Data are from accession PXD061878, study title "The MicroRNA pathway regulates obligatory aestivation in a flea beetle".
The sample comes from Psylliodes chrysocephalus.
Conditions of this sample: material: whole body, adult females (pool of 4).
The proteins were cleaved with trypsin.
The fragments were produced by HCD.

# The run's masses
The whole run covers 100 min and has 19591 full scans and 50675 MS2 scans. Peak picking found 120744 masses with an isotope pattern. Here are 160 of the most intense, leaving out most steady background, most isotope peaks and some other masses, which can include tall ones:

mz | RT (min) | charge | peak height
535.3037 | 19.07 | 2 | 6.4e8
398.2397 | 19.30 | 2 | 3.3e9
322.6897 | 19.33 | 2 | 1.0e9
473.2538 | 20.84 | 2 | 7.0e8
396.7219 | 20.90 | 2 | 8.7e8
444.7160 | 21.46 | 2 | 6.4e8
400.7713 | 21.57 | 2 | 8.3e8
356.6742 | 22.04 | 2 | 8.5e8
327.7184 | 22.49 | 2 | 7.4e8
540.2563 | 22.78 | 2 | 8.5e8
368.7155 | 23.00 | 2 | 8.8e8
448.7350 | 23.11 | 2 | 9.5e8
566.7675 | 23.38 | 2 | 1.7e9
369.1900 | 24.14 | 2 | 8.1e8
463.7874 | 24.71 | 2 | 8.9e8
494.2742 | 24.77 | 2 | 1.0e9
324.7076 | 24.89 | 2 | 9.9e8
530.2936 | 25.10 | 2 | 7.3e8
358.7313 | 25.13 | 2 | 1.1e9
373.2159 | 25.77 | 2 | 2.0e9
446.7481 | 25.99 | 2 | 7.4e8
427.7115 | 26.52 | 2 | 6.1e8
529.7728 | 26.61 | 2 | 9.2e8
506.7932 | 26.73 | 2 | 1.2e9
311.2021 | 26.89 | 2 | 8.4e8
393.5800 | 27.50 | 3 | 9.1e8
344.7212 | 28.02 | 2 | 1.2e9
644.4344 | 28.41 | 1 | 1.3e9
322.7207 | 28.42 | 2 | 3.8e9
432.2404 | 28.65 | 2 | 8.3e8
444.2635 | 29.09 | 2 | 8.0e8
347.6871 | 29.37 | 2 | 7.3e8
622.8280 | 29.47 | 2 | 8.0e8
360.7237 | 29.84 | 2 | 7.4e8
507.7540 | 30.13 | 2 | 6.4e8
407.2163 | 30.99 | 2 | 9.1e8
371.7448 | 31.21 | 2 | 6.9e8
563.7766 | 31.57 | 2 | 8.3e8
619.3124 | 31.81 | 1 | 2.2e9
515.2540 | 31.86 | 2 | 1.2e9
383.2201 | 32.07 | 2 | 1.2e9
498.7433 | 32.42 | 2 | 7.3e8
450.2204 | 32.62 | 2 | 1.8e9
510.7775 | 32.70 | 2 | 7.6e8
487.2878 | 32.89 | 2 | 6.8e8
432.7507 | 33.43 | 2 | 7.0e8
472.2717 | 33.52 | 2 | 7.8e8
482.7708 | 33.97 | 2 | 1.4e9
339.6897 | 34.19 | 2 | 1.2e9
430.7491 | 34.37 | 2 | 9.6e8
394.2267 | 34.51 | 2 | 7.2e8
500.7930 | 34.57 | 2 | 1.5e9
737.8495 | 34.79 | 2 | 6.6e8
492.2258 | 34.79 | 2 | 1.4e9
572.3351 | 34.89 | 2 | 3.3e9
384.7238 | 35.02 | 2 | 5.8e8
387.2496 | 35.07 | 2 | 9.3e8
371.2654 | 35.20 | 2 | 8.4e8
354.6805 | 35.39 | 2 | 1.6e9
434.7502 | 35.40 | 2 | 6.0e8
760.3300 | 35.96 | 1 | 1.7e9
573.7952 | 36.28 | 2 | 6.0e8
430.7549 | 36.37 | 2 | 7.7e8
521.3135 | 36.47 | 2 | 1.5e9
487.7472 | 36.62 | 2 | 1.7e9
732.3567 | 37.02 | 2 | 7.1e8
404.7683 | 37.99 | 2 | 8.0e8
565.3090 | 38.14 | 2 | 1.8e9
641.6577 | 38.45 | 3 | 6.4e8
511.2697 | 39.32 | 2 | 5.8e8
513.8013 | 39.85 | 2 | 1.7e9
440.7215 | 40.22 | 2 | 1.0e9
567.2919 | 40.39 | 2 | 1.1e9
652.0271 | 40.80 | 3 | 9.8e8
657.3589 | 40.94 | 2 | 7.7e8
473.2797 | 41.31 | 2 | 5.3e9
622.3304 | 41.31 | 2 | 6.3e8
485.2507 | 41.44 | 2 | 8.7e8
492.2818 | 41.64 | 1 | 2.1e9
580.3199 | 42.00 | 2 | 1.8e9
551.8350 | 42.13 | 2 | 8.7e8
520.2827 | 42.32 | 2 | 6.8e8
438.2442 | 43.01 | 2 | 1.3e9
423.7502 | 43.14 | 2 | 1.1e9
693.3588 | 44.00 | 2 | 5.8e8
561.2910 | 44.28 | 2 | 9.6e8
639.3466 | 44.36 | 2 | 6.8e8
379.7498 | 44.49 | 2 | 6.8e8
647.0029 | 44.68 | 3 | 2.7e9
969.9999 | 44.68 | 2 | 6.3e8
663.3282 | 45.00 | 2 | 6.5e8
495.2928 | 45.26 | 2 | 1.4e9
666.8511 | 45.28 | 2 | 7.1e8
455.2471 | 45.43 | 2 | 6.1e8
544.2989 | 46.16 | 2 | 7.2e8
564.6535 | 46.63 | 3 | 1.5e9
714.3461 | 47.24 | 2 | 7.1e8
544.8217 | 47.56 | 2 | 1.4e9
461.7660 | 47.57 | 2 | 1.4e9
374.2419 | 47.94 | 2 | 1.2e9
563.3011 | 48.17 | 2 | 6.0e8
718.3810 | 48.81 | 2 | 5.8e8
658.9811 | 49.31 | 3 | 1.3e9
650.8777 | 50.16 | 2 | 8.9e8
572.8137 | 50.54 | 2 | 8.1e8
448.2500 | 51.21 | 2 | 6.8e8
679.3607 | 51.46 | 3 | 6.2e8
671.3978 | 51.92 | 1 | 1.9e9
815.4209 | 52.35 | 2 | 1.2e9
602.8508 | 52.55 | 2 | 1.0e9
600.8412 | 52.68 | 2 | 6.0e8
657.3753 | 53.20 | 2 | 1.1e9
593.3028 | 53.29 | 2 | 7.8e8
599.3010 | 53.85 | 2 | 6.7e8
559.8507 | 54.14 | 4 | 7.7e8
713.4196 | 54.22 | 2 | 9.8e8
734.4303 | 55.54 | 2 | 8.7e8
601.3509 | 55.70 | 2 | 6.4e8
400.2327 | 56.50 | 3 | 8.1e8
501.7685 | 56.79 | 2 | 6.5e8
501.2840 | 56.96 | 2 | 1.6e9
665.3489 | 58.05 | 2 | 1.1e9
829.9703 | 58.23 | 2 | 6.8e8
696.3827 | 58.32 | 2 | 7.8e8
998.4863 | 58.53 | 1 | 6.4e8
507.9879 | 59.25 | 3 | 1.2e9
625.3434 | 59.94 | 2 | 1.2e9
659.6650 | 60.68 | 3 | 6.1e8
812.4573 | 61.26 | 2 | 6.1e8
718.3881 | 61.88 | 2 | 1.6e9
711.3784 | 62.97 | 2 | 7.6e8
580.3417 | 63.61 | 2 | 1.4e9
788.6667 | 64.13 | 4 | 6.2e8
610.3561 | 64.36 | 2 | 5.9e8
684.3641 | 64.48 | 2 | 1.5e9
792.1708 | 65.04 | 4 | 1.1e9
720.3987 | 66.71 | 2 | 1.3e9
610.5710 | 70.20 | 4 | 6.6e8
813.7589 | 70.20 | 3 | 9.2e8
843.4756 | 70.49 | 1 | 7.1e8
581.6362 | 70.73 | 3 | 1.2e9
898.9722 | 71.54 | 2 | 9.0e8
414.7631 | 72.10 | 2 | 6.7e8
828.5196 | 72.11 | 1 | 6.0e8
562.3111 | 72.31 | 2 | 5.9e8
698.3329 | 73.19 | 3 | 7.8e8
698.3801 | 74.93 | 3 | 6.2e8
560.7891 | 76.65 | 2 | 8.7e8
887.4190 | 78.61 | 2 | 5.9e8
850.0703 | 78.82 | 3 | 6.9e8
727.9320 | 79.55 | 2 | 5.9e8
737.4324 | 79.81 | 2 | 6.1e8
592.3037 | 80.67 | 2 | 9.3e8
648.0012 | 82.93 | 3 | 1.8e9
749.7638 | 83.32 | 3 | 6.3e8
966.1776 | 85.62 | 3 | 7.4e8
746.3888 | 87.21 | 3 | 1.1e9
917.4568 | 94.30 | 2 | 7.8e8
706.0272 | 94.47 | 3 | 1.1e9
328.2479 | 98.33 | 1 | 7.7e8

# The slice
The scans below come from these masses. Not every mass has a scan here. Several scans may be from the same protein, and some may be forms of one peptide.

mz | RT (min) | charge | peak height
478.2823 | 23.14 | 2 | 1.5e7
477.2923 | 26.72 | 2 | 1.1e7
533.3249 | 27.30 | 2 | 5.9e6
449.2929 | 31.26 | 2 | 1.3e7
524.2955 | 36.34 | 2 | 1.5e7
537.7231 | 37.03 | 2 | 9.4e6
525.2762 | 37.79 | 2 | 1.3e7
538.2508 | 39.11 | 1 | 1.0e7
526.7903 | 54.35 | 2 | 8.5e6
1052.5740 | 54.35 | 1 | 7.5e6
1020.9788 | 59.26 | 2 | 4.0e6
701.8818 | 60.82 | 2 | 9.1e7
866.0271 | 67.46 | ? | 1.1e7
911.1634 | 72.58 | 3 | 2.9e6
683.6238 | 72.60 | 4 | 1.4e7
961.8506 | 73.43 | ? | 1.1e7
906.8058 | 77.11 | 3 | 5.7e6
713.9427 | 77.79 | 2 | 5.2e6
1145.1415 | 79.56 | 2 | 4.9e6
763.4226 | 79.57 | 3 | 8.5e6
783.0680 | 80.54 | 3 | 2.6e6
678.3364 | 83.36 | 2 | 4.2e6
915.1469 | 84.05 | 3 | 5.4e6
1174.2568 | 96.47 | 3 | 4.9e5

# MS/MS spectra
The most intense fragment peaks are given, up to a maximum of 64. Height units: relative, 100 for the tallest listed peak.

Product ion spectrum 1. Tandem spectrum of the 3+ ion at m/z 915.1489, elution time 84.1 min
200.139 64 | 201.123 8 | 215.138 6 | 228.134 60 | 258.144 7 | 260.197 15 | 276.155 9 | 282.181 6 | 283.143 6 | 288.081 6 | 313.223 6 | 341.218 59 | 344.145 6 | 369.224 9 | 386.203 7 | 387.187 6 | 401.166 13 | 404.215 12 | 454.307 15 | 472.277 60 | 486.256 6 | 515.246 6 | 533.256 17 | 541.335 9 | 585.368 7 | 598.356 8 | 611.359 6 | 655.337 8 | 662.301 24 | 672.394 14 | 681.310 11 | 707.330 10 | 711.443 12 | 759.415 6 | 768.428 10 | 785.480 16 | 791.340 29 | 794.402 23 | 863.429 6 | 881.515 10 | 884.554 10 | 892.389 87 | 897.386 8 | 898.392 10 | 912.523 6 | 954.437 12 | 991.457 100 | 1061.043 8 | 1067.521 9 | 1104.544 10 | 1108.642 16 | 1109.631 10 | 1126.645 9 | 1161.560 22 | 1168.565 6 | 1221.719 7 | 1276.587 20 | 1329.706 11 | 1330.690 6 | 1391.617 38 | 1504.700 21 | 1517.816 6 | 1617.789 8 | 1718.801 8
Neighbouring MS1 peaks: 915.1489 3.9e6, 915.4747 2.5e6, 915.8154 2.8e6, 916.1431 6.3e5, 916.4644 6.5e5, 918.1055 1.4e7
Ranking:
  NILLSGINSLTILDDGIVTEEEQEK | near certain, 99%
From: THIF-type NAD/FAD binding fold domain-containing protein (PSYICH_LOCUS3155, A0A9P0GA14)
Peak identities: y2 at 276.155 | y3 at 404.215 | y4 at 533.256 | y5 at 662.301 | y6 at 791.340 | y7 at 892.389 | y8 at 991.457 | y9 at 1104.544 | y10 at 1161.560 | y11 at 1276.587 | y12 at 1391.617 | y13 at 1504.700 | y14 at 1617.789 | b2 at 228.134 | b3 at 341.218 | b4 at 454.307 | b5 at 541.335 | b6 at 598.356 | b7 at 711.443 | b9 at 912.523 | b11 at 1126.645 | y2-H2O at 258.144 | y3-H2O at 386.203 | y3-NH3 at 387.187 | y4-H2O at 515.246 | b11-H2O at 1108.642 | b11-NH3 at 1109.631 | b12-H2O at 1221.719 | a2 at 200.139 | a3 at 313.223 | int(LS) at 201.123 | int(LT) at 215.138 | int(DDG) at 288.081 | int(LDD) at 344.145 | int(LDDG) at 401.166

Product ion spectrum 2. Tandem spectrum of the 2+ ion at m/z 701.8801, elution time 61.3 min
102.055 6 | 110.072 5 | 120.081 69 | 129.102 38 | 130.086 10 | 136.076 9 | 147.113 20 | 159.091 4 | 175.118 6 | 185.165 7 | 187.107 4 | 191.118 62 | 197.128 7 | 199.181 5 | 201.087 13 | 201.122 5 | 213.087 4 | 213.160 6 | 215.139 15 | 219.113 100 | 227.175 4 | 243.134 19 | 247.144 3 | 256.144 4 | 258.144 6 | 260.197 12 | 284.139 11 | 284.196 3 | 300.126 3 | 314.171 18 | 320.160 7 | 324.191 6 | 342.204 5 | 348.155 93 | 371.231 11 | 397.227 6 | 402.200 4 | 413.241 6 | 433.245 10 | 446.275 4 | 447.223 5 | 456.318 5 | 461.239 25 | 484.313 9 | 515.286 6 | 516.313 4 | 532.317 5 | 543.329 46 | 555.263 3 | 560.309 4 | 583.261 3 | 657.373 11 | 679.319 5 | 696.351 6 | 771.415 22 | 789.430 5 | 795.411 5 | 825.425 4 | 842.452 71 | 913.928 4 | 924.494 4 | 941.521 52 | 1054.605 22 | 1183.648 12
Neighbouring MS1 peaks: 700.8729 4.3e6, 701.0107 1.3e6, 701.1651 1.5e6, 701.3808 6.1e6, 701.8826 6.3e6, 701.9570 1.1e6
Ranking: unidentified

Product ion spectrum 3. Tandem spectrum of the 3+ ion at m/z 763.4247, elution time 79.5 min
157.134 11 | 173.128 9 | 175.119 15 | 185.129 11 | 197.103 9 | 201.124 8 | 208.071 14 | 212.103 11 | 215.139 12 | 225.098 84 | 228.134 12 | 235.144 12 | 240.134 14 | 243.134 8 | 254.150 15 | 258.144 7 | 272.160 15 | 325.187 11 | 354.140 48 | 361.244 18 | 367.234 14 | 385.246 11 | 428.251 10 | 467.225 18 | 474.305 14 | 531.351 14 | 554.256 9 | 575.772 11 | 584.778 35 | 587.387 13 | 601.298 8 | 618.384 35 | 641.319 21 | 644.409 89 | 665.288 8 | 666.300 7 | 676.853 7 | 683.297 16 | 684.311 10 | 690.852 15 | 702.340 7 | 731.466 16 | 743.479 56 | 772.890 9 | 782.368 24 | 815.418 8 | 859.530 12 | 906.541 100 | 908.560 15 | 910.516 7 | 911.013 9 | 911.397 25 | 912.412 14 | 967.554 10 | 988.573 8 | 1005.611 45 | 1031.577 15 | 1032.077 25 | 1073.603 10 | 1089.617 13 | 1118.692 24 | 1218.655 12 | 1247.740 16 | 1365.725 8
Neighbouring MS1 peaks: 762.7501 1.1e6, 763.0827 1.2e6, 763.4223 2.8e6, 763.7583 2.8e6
Ranking:
  LASIITPNLFETEQLSGITIK | very likely, 90%
From: Pyridoxal kinase (PSYICH_LOCUS14788, A0A9P0GHY6)
Peak identities: y3 at 361.244 | y5 at 531.351 | y6 at 618.384 | y7 at 731.466 | y8 at 859.530 | y9 at 988.573 | y10 at 1089.617 | y11 at 1218.655 | y12 at 1365.725 | b2 at 185.129 | b3 at 272.160 | b4 at 385.246 | b3-H2O at 254.150 | b4-H2O at 367.234 | b9-NH3 at 906.541 | a2 at 157.134 | int(LSG-H2O) at 240.134 | int(LSG) at 258.144 | int(PNL) at 325.187 | int(PNLFE) at 601.298
Probably mixed in: SHELSEVEKELVYVGLSLVR [z=3] - y1 at 175.119 | b2 at 225.098 | b3 at 354.140 | b4 at 467.225 | y4 at 474.305 | b5 at 554.256 | y5 at 587.387 | y6 at 644.409 | b6 at 683.297 | y7 at 743.479 | b7 at 782.368 | y9 at 1005.611 | y10 at 1118.692 | y11 at 1247.740

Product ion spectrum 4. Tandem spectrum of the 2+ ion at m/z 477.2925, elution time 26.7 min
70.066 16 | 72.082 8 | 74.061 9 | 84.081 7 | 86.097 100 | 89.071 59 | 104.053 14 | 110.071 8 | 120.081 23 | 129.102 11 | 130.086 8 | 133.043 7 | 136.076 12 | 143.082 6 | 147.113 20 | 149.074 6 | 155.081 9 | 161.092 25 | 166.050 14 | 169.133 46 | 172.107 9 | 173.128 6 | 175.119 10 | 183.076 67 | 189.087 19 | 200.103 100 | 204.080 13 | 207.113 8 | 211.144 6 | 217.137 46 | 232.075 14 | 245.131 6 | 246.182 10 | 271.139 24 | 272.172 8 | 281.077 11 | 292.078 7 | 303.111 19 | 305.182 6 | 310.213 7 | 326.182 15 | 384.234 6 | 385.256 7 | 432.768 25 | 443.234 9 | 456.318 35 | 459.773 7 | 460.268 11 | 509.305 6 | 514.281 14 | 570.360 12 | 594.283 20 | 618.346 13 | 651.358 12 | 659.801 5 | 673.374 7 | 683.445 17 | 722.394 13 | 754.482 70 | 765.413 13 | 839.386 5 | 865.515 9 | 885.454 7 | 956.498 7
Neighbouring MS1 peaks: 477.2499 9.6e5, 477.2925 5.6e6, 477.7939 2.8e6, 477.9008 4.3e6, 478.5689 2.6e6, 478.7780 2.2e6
Ranking:
  AQALNPLVK | near certain, 99%
From: THIF-type NAD/FAD binding fold domain-containing protein (PSYICH_LOCUS3155, A0A9P0GA14)
Peak identities: y1 at 147.113 | y2 at 246.182 | y4 at 456.318 | y5 at 570.360 | y6 at 683.445 | y7 at 754.482 | b2 at 200.103 | b3 at 271.139 | y1-H2O at 129.102 | y1-NH3 at 130.086 | y8-NH3 at 865.515 | b2-NH3 at 183.076 | a2 at 172.107 | int(PL) at 211.144 | int(PLV) at 310.213 | immonium P at 70.066 | immonium V at 72.082 | immonium K-NH3 at 84.081 | immonium L/I at 86.097
Probably mixed in: IMC(+57.02)AAYAHELPR [z=3] - y1 at 175.119 | b2 at 245.131 | y2 at 272.172 | y3 at 385.256 | y5 at 651.358 | y6 at 722.394 | y7 at 885.454 | y8 at 956.498

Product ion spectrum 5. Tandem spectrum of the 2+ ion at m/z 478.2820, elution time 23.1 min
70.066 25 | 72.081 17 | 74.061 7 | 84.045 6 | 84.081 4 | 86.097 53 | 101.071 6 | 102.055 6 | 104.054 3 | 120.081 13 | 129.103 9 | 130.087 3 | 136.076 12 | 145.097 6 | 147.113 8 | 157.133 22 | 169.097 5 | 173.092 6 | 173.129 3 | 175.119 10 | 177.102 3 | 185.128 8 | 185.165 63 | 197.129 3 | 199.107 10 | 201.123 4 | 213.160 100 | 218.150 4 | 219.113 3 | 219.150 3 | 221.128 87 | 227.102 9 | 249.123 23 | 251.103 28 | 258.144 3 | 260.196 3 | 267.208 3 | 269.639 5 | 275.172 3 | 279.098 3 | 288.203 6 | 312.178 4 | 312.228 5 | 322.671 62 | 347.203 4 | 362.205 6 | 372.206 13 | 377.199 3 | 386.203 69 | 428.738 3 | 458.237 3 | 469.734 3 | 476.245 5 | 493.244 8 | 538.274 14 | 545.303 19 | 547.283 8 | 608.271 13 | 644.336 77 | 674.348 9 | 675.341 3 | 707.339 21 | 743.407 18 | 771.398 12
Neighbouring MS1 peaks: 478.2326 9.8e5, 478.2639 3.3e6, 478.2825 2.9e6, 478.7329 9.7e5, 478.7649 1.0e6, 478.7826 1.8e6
Ranking:
  IVVPAEATR | near certain, 99%
From: Uncharacterized protein (PSYICH_LOCUS11165, A0A9P0CZH4)
Peak identities: y1 at 175.119 | y3 at 347.203 | y4 at 476.245 | y5 at 547.283 | y6 at 644.336 | y6(2+) at 322.671 | y7 at 743.407 | y7(2+) at 372.206 | b2 at 213.160 | b3 at 312.228 | y4-H2O at 458.237 | a2 at 185.165 | int(AT-CO) at 145.097 | int(PA) at 169.097 | int(AT) at 173.092 | int(VP) at 197.129 | immonium P at 70.066 | immonium V at 72.081 | immonium T at 74.061 | immonium E-H2O at 84.045 | immonium L/I at 86.097 | immonium E at 102.055
Probably mixed in: TFVDMSQK [z=2] - y1 at 147.113 | b2 at 249.123 | y2 at 275.172 | y3 at 362.205 | y4 at 493.244 | y5 at 608.271 | y6 at 707.339

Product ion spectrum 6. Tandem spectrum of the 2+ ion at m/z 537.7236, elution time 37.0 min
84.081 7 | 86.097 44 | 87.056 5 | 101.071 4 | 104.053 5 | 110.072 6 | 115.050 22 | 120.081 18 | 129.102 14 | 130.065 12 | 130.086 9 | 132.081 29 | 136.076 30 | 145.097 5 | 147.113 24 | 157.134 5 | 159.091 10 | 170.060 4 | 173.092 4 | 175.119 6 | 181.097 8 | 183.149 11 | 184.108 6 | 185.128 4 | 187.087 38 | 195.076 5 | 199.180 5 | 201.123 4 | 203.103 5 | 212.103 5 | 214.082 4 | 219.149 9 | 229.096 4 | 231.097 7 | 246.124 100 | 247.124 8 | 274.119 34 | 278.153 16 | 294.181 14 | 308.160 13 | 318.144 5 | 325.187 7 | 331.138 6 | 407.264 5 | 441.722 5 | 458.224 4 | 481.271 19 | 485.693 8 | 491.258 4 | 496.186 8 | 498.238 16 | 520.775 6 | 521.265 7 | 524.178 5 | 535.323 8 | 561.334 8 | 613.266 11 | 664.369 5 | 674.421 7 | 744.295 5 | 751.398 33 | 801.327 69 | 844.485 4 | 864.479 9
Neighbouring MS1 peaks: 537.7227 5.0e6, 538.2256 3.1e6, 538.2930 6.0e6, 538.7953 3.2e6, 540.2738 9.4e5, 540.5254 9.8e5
Ranking:
  SWGMDGYMK | near certain, 99%
From: Uncharacterized protein (PSYICH_LOCUS6375, A0A9P0CXR4)
Peak identities: y1 at 147.113 | y2 at 278.153 | y4 at 498.238 | y5 at 613.266 | y7 at 801.327 | b2 at 274.119 | b3 at 331.138 | y1-H2O at 129.102 | y1-NH3 at 130.086 | y8-NH3(2+) at 485.693 | a2 at 246.124 | immonium K-NH3 at 84.081 | immonium M at 104.053 | immonium Y at 136.076 | immonium W at 159.091
Probably mixed in: NPISEQLFK [z=2] - b2 at 212.103 | y2 at 294.181 | b3 at 325.187 | y3 at 407.264 | y4 at 535.323 | y5 at 664.369 | y6 at 751.398 | y7 at 864.479

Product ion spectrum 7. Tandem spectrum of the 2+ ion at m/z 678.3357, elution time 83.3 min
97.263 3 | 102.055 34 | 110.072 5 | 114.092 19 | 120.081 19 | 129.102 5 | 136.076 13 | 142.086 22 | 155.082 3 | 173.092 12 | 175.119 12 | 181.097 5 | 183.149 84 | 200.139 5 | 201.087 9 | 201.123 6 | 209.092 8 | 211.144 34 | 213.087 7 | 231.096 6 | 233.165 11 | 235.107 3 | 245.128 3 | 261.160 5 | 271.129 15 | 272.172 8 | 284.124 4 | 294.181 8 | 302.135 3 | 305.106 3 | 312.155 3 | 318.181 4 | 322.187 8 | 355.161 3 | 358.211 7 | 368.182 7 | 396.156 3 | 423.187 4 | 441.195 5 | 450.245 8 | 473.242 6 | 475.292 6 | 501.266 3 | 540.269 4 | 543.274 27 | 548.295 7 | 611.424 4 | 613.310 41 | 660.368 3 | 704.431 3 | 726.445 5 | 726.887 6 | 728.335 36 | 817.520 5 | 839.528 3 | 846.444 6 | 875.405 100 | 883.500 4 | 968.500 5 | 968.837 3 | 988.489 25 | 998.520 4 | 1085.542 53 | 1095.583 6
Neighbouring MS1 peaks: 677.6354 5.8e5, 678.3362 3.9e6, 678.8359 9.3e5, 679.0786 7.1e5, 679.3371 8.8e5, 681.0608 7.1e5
Ranking:
  (+42.01)-VEPIFDYQFR | near certain, 99%
From: Ras-related protein Rab-39B (PSYICH_LOCUS2407, A0A9P0CMA9)
Peak identities: y1 at 175.119 | y2 at 322.187 | y3 at 450.245 | y4 at 613.310 | y5 at 728.335 | y6 at 875.405 | y7 at 988.489 | y8 at 1085.542 | y8(2+) at 543.274 | b1 at 142.086 | b2 at 271.129 | b3 at 368.182 | a1 at 114.092 | int(PI-CO) at 183.149 | int(PI) at 211.144 | int(IF-CO) at 233.165 | int(IF) at 261.160 | int(PIF) at 358.211 | int(PIFD) at 473.242 | immonium E at 102.055 | immonium F at 120.081 | immonium Y at 136.076

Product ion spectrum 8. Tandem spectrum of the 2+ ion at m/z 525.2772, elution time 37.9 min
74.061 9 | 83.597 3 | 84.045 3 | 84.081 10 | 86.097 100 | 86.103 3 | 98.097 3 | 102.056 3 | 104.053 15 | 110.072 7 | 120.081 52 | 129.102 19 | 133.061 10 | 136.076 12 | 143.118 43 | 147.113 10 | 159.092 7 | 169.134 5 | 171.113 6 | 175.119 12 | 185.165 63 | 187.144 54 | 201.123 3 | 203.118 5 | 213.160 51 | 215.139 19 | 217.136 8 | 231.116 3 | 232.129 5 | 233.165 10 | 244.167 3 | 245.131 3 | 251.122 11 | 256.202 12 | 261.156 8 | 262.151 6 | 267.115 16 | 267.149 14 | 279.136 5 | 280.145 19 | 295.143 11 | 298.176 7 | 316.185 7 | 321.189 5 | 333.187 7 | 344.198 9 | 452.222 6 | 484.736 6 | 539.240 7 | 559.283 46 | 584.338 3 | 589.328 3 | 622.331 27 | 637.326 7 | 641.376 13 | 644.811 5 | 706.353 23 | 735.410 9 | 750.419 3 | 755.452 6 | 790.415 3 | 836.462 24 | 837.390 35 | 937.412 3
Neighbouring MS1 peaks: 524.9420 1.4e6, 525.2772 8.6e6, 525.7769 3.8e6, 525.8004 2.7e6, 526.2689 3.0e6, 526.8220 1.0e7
Ranking:
  VLMFPEGTR | near certain, 98%
From: 1-acyl-sn-glycerol-3-phosphate acyltransferase (PSYICH_LOCUS10784, A0A9P0D6A1)
Peak identities: y1 at 175.119 | y3 at 333.187 | y5 at 559.283 | y5(2+) at 280.145 | y6 at 706.353 | y7 at 837.390 | b2 at 213.160 | b3 at 344.198 | a2 at 185.165 | int(LM-CO) at 217.136 | int(LM) at 245.131 | immonium T at 74.061 | immonium E-H2O at 84.045 | immonium L/I at 86.097 | immonium E at 102.056 | immonium M at 104.053 | immonium F at 120.081

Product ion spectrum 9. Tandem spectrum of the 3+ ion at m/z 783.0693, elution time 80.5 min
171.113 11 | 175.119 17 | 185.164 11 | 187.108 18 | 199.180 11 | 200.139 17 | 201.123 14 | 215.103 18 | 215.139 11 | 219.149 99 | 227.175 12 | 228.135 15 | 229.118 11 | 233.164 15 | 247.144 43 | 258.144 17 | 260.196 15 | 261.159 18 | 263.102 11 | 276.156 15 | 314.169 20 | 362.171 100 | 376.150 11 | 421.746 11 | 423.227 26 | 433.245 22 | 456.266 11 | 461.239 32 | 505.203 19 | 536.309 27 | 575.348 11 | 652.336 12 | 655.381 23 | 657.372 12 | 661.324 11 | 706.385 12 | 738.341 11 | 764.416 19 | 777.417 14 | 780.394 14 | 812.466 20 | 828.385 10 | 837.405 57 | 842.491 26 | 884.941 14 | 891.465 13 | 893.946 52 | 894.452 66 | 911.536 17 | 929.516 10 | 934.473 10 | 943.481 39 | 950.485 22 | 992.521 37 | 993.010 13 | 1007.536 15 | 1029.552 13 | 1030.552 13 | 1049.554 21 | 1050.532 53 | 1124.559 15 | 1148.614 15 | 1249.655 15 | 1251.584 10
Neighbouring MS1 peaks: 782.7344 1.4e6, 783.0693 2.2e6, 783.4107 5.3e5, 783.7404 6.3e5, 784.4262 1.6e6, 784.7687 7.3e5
Ranking:
  VFDVVLN(+0.98)GDHTVVADLDIFEK selected as M+1 | very likely, 90%
From: Malectin domain-containing protein (PSYICH_LOCUS9644, A0A9P0CSY1)
Peak identities: y2 at 276.156 | y3 at 423.227 | y4 at 536.309 | y6 at 764.416 | y8 at 950.485 | y9 at 1049.554 | y10 at 1148.614 | y11 at 1249.655 | y15(2+) at 837.405 | y16(2+) at 893.946 | y17(2+) at 943.481 | y18(2+) at 993.010 | y19(2+) at 1050.532 | b2 at 247.144 | b3 at 362.171 | b4 at 461.239 | y2-H2O at 258.144 | y16-H2O(2+) at 884.941 | y17-H2O(2+) at 934.473 | b6-H2O at 655.381 | a2 at 219.149 | a4 at 433.245 | int(VA) at 171.113 | int(DV-CO) at 187.108 | int(TV) at 201.123 | int(DV) at 215.103 | int(LN(+0.98)) at 229.118 | int(IF-CO) at 233.164 | int(IF) at 261.159 | int(FD) at 263.102 | int(DVV) at 314.169 | y16(2+)+i at 894.452

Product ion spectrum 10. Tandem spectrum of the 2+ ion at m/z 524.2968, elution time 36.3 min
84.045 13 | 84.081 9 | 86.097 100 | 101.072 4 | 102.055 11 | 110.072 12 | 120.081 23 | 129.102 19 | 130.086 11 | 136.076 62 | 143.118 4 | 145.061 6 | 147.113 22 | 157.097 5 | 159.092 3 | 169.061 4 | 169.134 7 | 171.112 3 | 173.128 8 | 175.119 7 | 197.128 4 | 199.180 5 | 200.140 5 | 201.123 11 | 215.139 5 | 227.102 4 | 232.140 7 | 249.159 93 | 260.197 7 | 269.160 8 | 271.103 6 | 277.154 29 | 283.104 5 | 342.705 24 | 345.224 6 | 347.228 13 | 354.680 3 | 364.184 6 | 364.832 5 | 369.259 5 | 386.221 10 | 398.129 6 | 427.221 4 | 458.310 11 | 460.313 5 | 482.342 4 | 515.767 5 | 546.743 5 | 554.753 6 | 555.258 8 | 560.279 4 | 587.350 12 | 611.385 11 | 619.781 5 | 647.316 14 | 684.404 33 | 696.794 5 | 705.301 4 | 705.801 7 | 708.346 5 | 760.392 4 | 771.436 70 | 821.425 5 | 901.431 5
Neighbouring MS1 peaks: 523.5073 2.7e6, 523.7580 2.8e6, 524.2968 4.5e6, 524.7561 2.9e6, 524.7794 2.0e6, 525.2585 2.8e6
Ranking:
  YISPELIGR | near certain, 99%
From: Uncharacterized protein (PSYICH_LOCUS11165, A0A9P0CZH4)
Peak identities: y1 at 175.119 | y2 at 232.140 | y3 at 345.224 | y4 at 458.310 | y5 at 587.350 | y6 at 684.404 | y6(2+) at 342.705 | y7 at 771.436 | y7(2+) at 386.221 | b2 at 277.154 | b3 at 364.184 | a2 at 249.159 | int(IG-CO) at 143.118 | int(IG) at 171.112 | int(IS-CO) at 173.128 | int(IS) at 201.123 | int(PE) at 227.102 | int(ISPE) at 427.221 | immonium E-H2O at 84.045 | immonium L/I at 86.097 | immonium E at 102.055 | immonium Y at 136.076

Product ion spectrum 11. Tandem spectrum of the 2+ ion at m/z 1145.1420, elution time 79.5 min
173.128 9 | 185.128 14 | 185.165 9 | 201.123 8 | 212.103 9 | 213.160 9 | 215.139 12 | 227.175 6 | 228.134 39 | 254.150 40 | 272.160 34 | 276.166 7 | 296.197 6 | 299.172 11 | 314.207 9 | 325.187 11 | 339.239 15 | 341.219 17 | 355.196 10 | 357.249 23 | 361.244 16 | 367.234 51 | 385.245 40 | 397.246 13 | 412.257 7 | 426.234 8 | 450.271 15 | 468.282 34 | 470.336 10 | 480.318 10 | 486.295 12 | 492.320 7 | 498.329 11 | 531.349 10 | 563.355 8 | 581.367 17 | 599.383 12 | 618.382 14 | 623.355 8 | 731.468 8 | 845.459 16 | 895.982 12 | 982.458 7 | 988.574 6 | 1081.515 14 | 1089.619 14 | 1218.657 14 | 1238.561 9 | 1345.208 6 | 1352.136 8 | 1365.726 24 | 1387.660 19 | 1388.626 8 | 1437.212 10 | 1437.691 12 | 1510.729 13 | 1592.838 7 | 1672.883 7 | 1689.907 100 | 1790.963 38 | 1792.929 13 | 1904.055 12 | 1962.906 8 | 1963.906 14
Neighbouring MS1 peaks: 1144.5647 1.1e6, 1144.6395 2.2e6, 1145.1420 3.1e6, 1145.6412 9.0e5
Ranking:
  LASIITPNLFETEQLSGITIK selected as M+1 | near certain, 99%
From: Pyridoxal kinase (PSYICH_LOCUS14788, A0A9P0GHY6)
Peak identities: y3 at 361.244 | y5 at 531.349 | y6 at 618.382 | y7 at 731.468 | y9 at 988.574 | y10 at 1089.619 | y11 at 1218.657 | y12 at 1365.726 | y15 at 1689.907 | y15(2+) at 845.459 | y16 at 1790.963 | y16(2+) at 895.982 | y17 at 1904.055 | b2 at 185.128 | b3 at 272.160 | b4 at 385.245 | b5 at 498.329 | b6 at 599.383 | y15-NH3 at 1672.883 | b3-H2O at 254.150 | b4-H2O at 367.234 | b5-H2O at 480.318 | b6-H2O at 581.367 | a4 at 357.249 | a5 at 470.336 | int(SI-CO) at 173.128 | int(SI) at 201.123 | int(PN) at 212.103 | int(IT) at 215.139 | int(II) at 227.175 | int(NL) at 228.134 | int(SII-H2O) at 296.197 | int(SII) at 314.207 | int(PNL) at 325.187 | int(ITPN) at 426.234

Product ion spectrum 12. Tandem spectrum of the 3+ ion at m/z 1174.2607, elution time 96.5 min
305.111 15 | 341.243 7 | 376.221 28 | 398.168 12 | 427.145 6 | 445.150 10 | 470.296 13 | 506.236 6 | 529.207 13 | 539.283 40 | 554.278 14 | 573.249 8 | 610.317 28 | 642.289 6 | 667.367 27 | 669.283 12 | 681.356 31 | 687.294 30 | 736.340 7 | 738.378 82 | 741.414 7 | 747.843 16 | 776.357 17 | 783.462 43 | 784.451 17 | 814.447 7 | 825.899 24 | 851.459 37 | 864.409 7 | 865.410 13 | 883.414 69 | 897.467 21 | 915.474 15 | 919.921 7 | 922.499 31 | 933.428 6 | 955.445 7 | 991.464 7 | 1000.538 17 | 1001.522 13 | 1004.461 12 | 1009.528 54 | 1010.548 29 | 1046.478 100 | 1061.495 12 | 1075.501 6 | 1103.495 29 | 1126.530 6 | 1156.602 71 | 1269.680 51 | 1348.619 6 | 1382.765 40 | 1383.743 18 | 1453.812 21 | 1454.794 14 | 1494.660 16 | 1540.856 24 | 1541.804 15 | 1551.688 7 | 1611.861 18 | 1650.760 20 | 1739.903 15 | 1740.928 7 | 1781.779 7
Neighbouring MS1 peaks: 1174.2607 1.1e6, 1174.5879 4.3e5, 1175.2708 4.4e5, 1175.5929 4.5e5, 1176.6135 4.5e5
Ranking:
  (+42.01)-ADSEKNPVYGPFFGVMGAASAIIFSALGAAYGTAK | very likely, 90%
From: V-type proton ATPase proteolipid subunit (PSYICH_LOCUS14462, A0A9P0D9N8)
Peak identities: y4 at 376.221 | y5 at 539.283 | y6 at 610.317 | y7 at 681.356 | y8 at 738.378 | y9 at 851.459 | y10 at 922.499 | y11 at 1009.528 | y12 at 1156.602 | y13 at 1269.680 | y14 at 1382.765 | y15 at 1453.812 | y16 at 1540.856 | y17 at 1611.861 | y19 at 1739.903 | b4 at 445.150 | b5 at 573.249 | b6 at 687.294 | b8 at 883.414 | b9 at 1046.478 | b10 at 1103.495 | b13(2+) at 747.843 | b14 at 1551.688 | b14(2+) at 776.357 | b15 at 1650.760 | b15(2+) at 825.899 | b17(2+) at 919.921 | b18(2+) at 955.445 | b22(2+) at 1126.530 | b4-H2O at 427.145 | b6-H2O at 669.283 | b8-H2O at 865.410 | b21-NH3(2+) at 1061.495 | a10 at 1075.501

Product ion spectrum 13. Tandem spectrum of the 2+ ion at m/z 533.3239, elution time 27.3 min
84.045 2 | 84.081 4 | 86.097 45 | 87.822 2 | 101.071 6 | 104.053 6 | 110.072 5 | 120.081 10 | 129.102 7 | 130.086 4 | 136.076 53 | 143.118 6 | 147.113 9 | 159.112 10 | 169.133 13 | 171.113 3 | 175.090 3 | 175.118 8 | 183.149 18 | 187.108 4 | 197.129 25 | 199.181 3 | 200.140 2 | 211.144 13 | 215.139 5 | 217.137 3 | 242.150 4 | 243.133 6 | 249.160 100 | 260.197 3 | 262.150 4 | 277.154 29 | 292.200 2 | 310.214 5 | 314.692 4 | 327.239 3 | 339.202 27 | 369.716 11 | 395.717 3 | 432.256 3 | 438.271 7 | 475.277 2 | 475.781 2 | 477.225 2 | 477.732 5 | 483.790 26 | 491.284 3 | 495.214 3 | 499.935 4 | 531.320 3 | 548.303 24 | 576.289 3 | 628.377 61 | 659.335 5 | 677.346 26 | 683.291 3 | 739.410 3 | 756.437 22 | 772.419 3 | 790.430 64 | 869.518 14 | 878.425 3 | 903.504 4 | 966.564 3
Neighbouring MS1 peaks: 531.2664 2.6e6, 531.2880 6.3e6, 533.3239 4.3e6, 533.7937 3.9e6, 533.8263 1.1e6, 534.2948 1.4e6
Ranking:
  VPIQPVAVSR | near certain, 99%
From: 1-acyl-sn-glycerol-3-phosphate acyltransferase (PSYICH_LOCUS10784, A0A9P0D6A1)
Peak identities: y1 at 175.118 | y2 at 262.150 | y4 at 432.256 | y5 at 531.320 | y6 at 628.377 | y6(2+) at 314.692 | y7 at 756.437 | y8 at 869.518 | y9 at 966.564 | y9(2+) at 483.790 | b2 at 197.129 | b3 at 310.214 | b4 at 438.271 | y7-NH3 at 739.410 | y7-H2O(2+) at 369.716 | y9-NH3(2+) at 475.277 | b3-H2O at 292.200 | a2 at 169.133 | int(PIQ) at 339.202 | immonium Q-NH3 at 84.045 | immonium L/I at 86.097 | immonium Q at 101.071
Probably mixed in: YIIEGSGSLK [z=2] - y1 at 147.113 | y2 at 260.197 | b2 at 277.154 | y5 at 491.284 | y6 at 548.303 | y7 at 677.346 | y8 at 790.430

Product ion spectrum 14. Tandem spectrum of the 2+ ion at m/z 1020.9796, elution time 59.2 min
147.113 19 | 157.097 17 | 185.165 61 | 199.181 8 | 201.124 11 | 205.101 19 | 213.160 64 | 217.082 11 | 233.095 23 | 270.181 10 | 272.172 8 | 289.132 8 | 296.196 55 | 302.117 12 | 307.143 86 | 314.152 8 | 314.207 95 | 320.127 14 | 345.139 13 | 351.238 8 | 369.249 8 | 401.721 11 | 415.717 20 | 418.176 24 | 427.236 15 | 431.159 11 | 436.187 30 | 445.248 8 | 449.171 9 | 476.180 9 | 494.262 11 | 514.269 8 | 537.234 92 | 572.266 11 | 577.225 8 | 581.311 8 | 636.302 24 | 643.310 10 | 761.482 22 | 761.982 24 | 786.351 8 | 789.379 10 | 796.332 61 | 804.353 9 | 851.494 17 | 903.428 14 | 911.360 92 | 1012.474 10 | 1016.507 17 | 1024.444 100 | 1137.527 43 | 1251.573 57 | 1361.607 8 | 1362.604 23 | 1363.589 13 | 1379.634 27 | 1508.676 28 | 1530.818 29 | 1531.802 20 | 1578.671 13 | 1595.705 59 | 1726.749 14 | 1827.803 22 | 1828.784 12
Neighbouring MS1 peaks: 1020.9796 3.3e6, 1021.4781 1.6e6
Ranking:
  LVTMSEQNLLDC(+57.02)VTEC(+57.02)K selected as M+1 | near certain, 99%
From: Uncharacterized protein (PSYICH_LOCUS6375, A0A9P0CXR4)
Peak identities: y1 at 147.113 | y2 at 307.143 | y3 at 436.187 | y4 at 537.234 | y5 at 636.302 | y6 at 796.332 | y7 at 911.360 | y8 at 1024.444 | y9 at 1137.527 | y10 at 1251.573 | y11 at 1379.634 | y12 at 1508.676 | y13 at 1595.705 | y14 at 1726.749 | y15 at 1827.803 | b2 at 213.160 | b3 at 314.207 | b4 at 445.248 | b7 at 789.379 | b8 at 903.428 | b9 at 1016.507 | y2-H2O at 289.132 | y3-H2O at 418.176 | y11-H2O at 1361.607 | y11-NH3 at 1362.604 | y13-NH3 at 1578.671 | b3-H2O at 296.196 | b4-H2O at 427.236 | b5-H2O at 514.269 | b6-H2O at 643.310 | a2 at 185.165 | int(VT) at 201.124 | int(TM-CO) at 205.101 | int(SE) at 217.082 | int(TM) at 233.095 | int(TMS-H2O) at 302.117 | int(TMS) at 320.127 | int(SEQ) at 345.139 | int(TMSE) at 449.171 | int(MSEQ) at 476.180

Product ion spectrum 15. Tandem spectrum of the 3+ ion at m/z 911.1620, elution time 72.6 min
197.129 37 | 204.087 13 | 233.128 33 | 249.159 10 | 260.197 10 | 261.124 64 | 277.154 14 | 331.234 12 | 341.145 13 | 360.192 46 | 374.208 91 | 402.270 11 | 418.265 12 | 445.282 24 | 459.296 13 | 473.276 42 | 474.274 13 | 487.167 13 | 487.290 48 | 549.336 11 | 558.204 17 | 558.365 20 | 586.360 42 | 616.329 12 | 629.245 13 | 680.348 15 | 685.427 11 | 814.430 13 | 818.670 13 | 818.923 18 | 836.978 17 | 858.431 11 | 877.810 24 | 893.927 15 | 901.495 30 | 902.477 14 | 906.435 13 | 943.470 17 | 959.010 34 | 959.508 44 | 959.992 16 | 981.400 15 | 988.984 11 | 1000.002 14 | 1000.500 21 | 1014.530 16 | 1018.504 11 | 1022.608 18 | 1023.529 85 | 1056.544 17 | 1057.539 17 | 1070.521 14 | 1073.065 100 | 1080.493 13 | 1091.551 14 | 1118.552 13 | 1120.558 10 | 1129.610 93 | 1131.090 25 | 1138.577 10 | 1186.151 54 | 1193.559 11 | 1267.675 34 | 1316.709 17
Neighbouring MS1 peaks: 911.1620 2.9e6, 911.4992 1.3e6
Ranking:
  VPYLLVEDEGVTVFRPVHMFAALK selected as M+1 | near certain, 99%
From: Uncharacterized protein (PSYICH_LOCUS11165, A0A9P0CZH4)
Peak identities: y2 at 260.197 | y3 at 331.234 | y4 at 402.270 | y5 at 549.336 | y11 at 1316.709 | y15(2+) at 836.978 | y16(2+) at 901.495 | y17(2+) at 959.010 | y18(2+) at 1023.529 | y19(2+) at 1073.065 | y20(2+) at 1129.610 | y21(2+) at 1186.151 | y22(2+) at 1267.675 | y23(3+) at 877.810 | b2 at 197.129 | b3 at 360.192 | b4 at 473.276 | b5 at 586.360 | b6 at 685.427 | y18-H2O(2+) at 1014.530 | a4 at 445.282 | a5 at 558.365 | int(PY-CO) at 233.128 | int(YL-CO) at 249.159 | int(PY) at 261.124 | int(YL) at 277.154 | int(PYL) at 374.208 | int(PYLL) at 487.290 | y17(2+)+i at 959.508

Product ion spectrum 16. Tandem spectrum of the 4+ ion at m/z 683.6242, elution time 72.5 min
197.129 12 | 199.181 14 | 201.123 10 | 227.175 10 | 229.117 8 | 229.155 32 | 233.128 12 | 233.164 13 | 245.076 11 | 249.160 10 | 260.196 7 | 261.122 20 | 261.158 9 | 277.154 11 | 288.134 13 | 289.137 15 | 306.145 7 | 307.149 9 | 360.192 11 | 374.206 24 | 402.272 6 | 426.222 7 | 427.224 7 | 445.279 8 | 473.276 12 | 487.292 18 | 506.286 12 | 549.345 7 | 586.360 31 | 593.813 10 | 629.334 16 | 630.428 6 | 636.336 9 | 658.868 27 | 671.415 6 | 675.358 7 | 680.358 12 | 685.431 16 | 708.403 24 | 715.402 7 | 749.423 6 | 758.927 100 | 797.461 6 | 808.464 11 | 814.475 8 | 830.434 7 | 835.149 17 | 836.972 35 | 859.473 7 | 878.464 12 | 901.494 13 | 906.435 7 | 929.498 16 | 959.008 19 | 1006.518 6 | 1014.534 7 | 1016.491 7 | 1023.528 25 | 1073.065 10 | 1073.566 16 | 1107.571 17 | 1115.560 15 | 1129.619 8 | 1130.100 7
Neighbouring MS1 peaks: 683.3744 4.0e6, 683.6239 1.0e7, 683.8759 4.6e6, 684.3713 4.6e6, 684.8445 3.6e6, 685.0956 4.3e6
Ranking:
  VPYLLVEDEGVTVFRPVHMFAALK selected as M+1 | near certain, 98%
From: Uncharacterized protein (PSYICH_LOCUS11165, A0A9P0CZH4)
Peak identities: y2 at 260.196 | y4 at 402.272 | y5 at 549.345 | y11(2+) at 658.868 | y12(2+) at 708.403 | y13(2+) at 758.927 | y13(3+) at 506.286 | y14(2+) at 808.464 | y15(2+) at 836.972 | y16(2+) at 901.494 | y17(2+) at 959.008 | y18(2+) at 1023.528 | y19(2+) at 1073.065 | b2 at 197.129 | b3 at 360.192 | b4 at 473.276 | b5 at 586.360 | b6 at 685.431 | b7 at 814.475 | b8 at 929.498 | b10 at 1115.560 | a4 at 445.279 | int(LL-CO) at 199.181 | int(VT) at 201.123 | int(LL) at 227.175 | int(VE) at 229.117 | int(PY-CO) at 233.128 | int(ED) at 245.076 | int(YL-CO) at 249.160 | int(PY) at 261.122 | int(YL) at 277.154 | int(PYL) at 374.206 | int(PYLL) at 487.292 | int(PYLLVE) at 715.402 | y19(2+)+i at 1073.566

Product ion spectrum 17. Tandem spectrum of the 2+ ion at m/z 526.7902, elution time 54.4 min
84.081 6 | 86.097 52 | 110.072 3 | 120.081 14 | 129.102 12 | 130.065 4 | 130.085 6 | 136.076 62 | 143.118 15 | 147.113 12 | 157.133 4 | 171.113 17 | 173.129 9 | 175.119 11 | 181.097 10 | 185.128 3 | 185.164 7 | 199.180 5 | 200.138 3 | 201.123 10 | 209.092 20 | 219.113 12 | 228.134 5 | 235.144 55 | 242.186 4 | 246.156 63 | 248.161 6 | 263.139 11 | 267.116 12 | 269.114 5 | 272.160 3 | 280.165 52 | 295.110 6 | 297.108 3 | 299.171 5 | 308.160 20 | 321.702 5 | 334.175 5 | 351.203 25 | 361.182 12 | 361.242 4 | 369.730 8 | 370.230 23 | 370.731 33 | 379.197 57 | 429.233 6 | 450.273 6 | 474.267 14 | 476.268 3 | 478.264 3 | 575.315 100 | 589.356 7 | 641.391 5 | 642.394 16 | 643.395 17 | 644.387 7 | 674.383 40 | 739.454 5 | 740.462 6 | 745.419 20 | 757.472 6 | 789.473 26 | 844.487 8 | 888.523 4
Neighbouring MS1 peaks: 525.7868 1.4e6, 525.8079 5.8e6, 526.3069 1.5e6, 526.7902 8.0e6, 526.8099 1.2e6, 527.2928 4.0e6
Ranking:
  (-17.03)-QPVAVTLDAR | near certain, 99%
From: Uncharacterized protein (PSYICH_LOCUS6375, A0A9P0CXR4)
Peak identities: y1 at 175.119 | y2 at 246.156 | y3 at 361.182 | y4 at 474.267 | y5 at 575.315 | y6 at 674.383 | y7 at 745.419 | y8 at 844.487 | b2 at 209.092 | b3 at 308.160 | b4 at 379.197 | b5 at 478.264 | a2 at 181.097 | a3 at 280.165 | a4 at 351.203 | a5 at 450.273 | int(VA-CO) at 143.118 | int(VA) at 171.113 | int(VT-CO) at 173.129 | int(VT) at 201.123 | int(AVT) at 272.160 | int(VTLD) at 429.233 | immonium L/I at 86.097

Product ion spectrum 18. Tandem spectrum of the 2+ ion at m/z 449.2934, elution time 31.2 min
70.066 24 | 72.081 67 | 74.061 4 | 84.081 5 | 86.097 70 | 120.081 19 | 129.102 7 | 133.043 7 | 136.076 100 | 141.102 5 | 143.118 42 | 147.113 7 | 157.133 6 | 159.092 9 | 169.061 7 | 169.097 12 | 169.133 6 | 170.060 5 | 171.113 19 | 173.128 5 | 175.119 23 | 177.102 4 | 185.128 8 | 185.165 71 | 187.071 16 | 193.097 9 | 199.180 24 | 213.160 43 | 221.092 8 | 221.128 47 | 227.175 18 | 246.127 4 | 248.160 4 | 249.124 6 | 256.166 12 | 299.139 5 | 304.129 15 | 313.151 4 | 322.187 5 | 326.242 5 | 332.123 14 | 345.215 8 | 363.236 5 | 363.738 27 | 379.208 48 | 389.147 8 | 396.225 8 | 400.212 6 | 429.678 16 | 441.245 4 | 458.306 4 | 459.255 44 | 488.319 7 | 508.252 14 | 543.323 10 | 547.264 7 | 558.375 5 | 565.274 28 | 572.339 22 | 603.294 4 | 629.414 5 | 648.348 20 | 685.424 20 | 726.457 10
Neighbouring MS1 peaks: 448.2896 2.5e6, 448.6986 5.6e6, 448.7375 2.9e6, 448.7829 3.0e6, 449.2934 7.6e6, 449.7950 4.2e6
Ranking:
  VLILPNTK | near certain, 98%
From: THIF-type NAD/FAD binding fold domain-containing protein (PSYICH_LOCUS3155, A0A9P0GA14)
Peak identities: y1 at 147.113 | y2 at 248.160 | y4 at 459.255 | y5 at 572.339 | y6 at 685.424 | b2 at 213.160 | b3 at 326.242 | y1-H2O at 129.102 | y4-H2O at 441.245 | y4-H2O(2+) at 221.128 | a2 at 185.165 | int(PNT) at 313.151 | immonium P at 70.066 | immonium V at 72.081 | immonium T at 74.061 | immonium K-NH3 at 84.081 | immonium L/I at 86.097

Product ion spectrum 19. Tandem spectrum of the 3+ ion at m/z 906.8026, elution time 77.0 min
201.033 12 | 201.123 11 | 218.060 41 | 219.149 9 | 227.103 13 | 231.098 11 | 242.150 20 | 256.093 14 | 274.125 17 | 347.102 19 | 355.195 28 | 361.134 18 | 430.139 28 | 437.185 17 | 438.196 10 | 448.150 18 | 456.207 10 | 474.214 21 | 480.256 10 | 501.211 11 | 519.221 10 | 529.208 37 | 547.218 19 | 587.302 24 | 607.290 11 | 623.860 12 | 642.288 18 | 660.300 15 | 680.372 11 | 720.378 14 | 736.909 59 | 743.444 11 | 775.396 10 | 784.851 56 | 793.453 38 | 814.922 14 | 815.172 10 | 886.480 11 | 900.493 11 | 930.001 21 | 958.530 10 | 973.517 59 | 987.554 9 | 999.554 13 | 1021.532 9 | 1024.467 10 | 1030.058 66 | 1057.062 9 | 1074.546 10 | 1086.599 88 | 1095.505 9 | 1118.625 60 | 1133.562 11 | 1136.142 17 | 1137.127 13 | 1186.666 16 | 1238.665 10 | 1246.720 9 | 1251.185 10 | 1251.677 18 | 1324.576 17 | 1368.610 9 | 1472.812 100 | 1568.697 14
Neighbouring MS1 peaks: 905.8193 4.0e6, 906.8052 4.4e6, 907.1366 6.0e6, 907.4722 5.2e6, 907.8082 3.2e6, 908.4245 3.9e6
Ranking:
  GC(+57.02)ETVIISSADIPEKPDLLSIFASR | near certain, 99%
From: Pyridoxal kinase (PSYICH_LOCUS14788, A0A9P0GHY6)
Peak identities: y4 at 480.256 | y6 at 680.372 | y7 at 793.453 | y10 at 1118.625 | y11 at 1246.720 | y11(2+) at 623.860 | y13 at 1472.812 | y13(2+) at 736.909 | y16(2+) at 886.480 | y17(2+) at 930.001 | y18(2+) at 973.517 | y19(2+) at 1030.058 | y20(2+) at 1086.599 | y21(2+) at 1136.142 | y22(2+) at 1186.666 | y23(2+) at 1251.185 | b2 at 218.060 | b3 at 347.102 | b4 at 448.150 | b5 at 547.218 | b6 at 660.300 | y19-NH3(2+) at 1021.532 | b4-H2O at 430.139 | b5-H2O at 529.208 | b6-H2O at 642.288 | a5 at 519.221 | int(TV) at 201.123 | int(PE) at 227.103 | int(ET) at 231.098 | int(PEK) at 355.195 | int(SSAD) at 361.134 | y23(2+)+i at 1251.677

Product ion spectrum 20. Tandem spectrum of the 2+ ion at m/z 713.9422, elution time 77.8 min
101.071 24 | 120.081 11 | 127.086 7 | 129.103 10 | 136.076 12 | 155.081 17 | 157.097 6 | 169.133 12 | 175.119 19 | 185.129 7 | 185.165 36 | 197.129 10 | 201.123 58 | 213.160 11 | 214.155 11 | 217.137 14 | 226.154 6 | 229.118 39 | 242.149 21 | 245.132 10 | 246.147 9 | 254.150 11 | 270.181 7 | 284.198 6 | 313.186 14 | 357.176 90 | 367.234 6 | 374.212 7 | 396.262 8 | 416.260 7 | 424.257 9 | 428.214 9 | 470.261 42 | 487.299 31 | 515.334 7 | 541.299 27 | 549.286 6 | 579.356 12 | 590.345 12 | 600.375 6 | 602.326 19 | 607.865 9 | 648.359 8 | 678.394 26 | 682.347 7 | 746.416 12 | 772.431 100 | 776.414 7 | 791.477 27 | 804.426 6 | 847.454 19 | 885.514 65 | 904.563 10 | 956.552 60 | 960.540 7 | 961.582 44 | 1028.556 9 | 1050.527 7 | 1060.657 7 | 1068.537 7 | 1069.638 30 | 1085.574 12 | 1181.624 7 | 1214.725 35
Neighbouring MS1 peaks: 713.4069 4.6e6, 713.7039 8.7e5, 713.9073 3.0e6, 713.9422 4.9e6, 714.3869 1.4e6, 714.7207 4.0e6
Ranking:
  VIGPVGLLYVLQR | near certain, 99%
From: Protein N-terminal asparagine amidohydrolase (PSYICH_LOCUS13109, A0A9P0DC08)
Peak identities: y1 at 175.119 | y3 at 416.260 | y4 at 515.334 | y5 at 678.394 | y6 at 791.477 | y7 at 904.563 | y8 at 961.582 | y9 at 1060.657 | y10(2+) at 579.356 | y11 at 1214.725 | y11(2+) at 607.865 | b2 at 213.160 | b3 at 270.181 | b4 at 367.234 | a2 at 185.165 | int(GPV) at 254.150 | int(GLL) at 284.198 | immonium Q at 101.071 | immonium Y at 136.076
Probably mixed in: DIQLALGLDLQAR [z=2] - b2 at 229.118 | b3 at 357.176 | y3 at 374.212 | b4 at 470.261 | y4 at 487.299 | b5 at 541.299 | y5 at 602.326 | y7 at 772.431 | y8 at 885.514 | y9 at 956.552 | y10 at 1069.638

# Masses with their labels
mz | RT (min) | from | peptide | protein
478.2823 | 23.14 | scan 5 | IVVPAEATR | Uncharacterized protein (A0A9P0CZH4)
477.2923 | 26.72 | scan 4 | AQALNPLVK | THIF-type NAD/FAD binding fold domain-containing protein (A0A9P0GA14)
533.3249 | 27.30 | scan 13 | VPIQPVAVSR | 1-acyl-sn-glycerol-3-phosphate acyltransferase (A0A9P0D6A1)
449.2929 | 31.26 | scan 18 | VLILPNTK | THIF-type NAD/FAD binding fold domain-containing protein (A0A9P0GA14)
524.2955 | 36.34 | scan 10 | YISPELIGR | Uncharacterized protein (A0A9P0CZH4)
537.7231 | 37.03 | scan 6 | SWGMDGYMK | Uncharacterized protein (A0A9P0CXR4)
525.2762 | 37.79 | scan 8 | VLMFPEGTR | 1-acyl-sn-glycerol-3-phosphate acyltransferase (A0A9P0D6A1)
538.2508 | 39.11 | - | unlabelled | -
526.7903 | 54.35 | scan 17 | (-17.03)-QPVAVTLDAR | Uncharacterized protein (A0A9P0CXR4)
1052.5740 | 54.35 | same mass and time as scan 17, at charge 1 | (-17.03)-QPVAVTLDAR | Uncharacterized protein (A0A9P0CXR4)
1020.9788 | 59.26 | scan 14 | LVTMSEQNLLDC(+57.02)VTEC(+57.02)K selected as M+1 | Uncharacterized protein (A0A9P0CXR4)
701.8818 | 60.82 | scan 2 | unlabelled | -
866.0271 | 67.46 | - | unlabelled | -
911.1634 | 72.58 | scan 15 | VPYLLVEDEGVTVFRPVHMFAALK selected as M+1 | Uncharacterized protein (A0A9P0CZH4)
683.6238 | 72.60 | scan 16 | VPYLLVEDEGVTVFRPVHMFAALK selected as M+1 | Uncharacterized protein (A0A9P0CZH4)
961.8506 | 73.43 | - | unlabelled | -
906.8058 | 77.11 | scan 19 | GC(+57.02)ETVIISSADIPEKPDLLSIFASR | Pyridoxal kinase (A0A9P0GHY6)
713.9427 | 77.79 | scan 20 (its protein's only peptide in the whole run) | VIGPVGLLYVLQR | Protein N-terminal asparagine amidohydrolase (A0A9P0DC08) (rests on one peptide)
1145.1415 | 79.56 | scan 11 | LASIITPNLFETEQLSGITIK selected as M+1 | Pyridoxal kinase (A0A9P0GHY6)
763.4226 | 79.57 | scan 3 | LASIITPNLFETEQLSGITIK | Pyridoxal kinase (A0A9P0GHY6)
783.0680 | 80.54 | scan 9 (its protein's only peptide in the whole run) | VFDVVLN(+0.98)GDHTVVADLDIFEK selected as M+1 | Malectin domain-containing protein (A0A9P0CSY1) (rests on one peptide)
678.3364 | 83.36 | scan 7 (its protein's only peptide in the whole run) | (+42.01)-VEPIFDYQFR | Ras-related protein Rab-39B (A0A9P0CMA9) (rests on one peptide)
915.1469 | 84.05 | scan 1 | NILLSGINSLTILDDGIVTEEEQEK | THIF-type NAD/FAD binding fold domain-containing protein (A0A9P0GA14)
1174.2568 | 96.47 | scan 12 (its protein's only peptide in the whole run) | (+42.01)-ADSEKNPVYGPFFGVMGAASAIIFSALGAAYGTAK | V-type proton ATPase proteolipid subunit (A0A9P0D9N8) (rests on one peptide)

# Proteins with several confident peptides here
- Scans 1, 4 and 18: 3 peptides of THIF-type NAD/FAD binding fold domain-containing protein (PSYICH_LOCUS3155, A0A9P0GA14). These scans cover residues 49-73, 94-102 and 205-212 of its 335 residues.
- Scans 3, 11 and 19: 2 peptides of Pyridoxal kinase (PSYICH_LOCUS14788, A0A9P0GHY6). These scans cover residues 24-44 and 60-84 of its 182 residues.
- Scans 5, 10, 15 and 16: 3 peptides of Uncharacterized protein (PSYICH_LOCUS11165, A0A9P0CZH4). These scans cover residues 21-29, 36-59 and 97-105 of its 316 residues.
- Scans 6, 14 and 17: 3 peptides of Uncharacterized protein (PSYICH_LOCUS6375, A0A9P0CXR4). These scans cover residues 409-425, 491-500 and 549-557 of its 576 residues.
- Scans 8 and 13: 2 peptides of 1-acyl-sn-glycerol-3-phosphate acyltransferase (PSYICH_LOCUS10784, A0A9P0D6A1). These scans cover residues 167-175 and 197-206 of its 272 residues.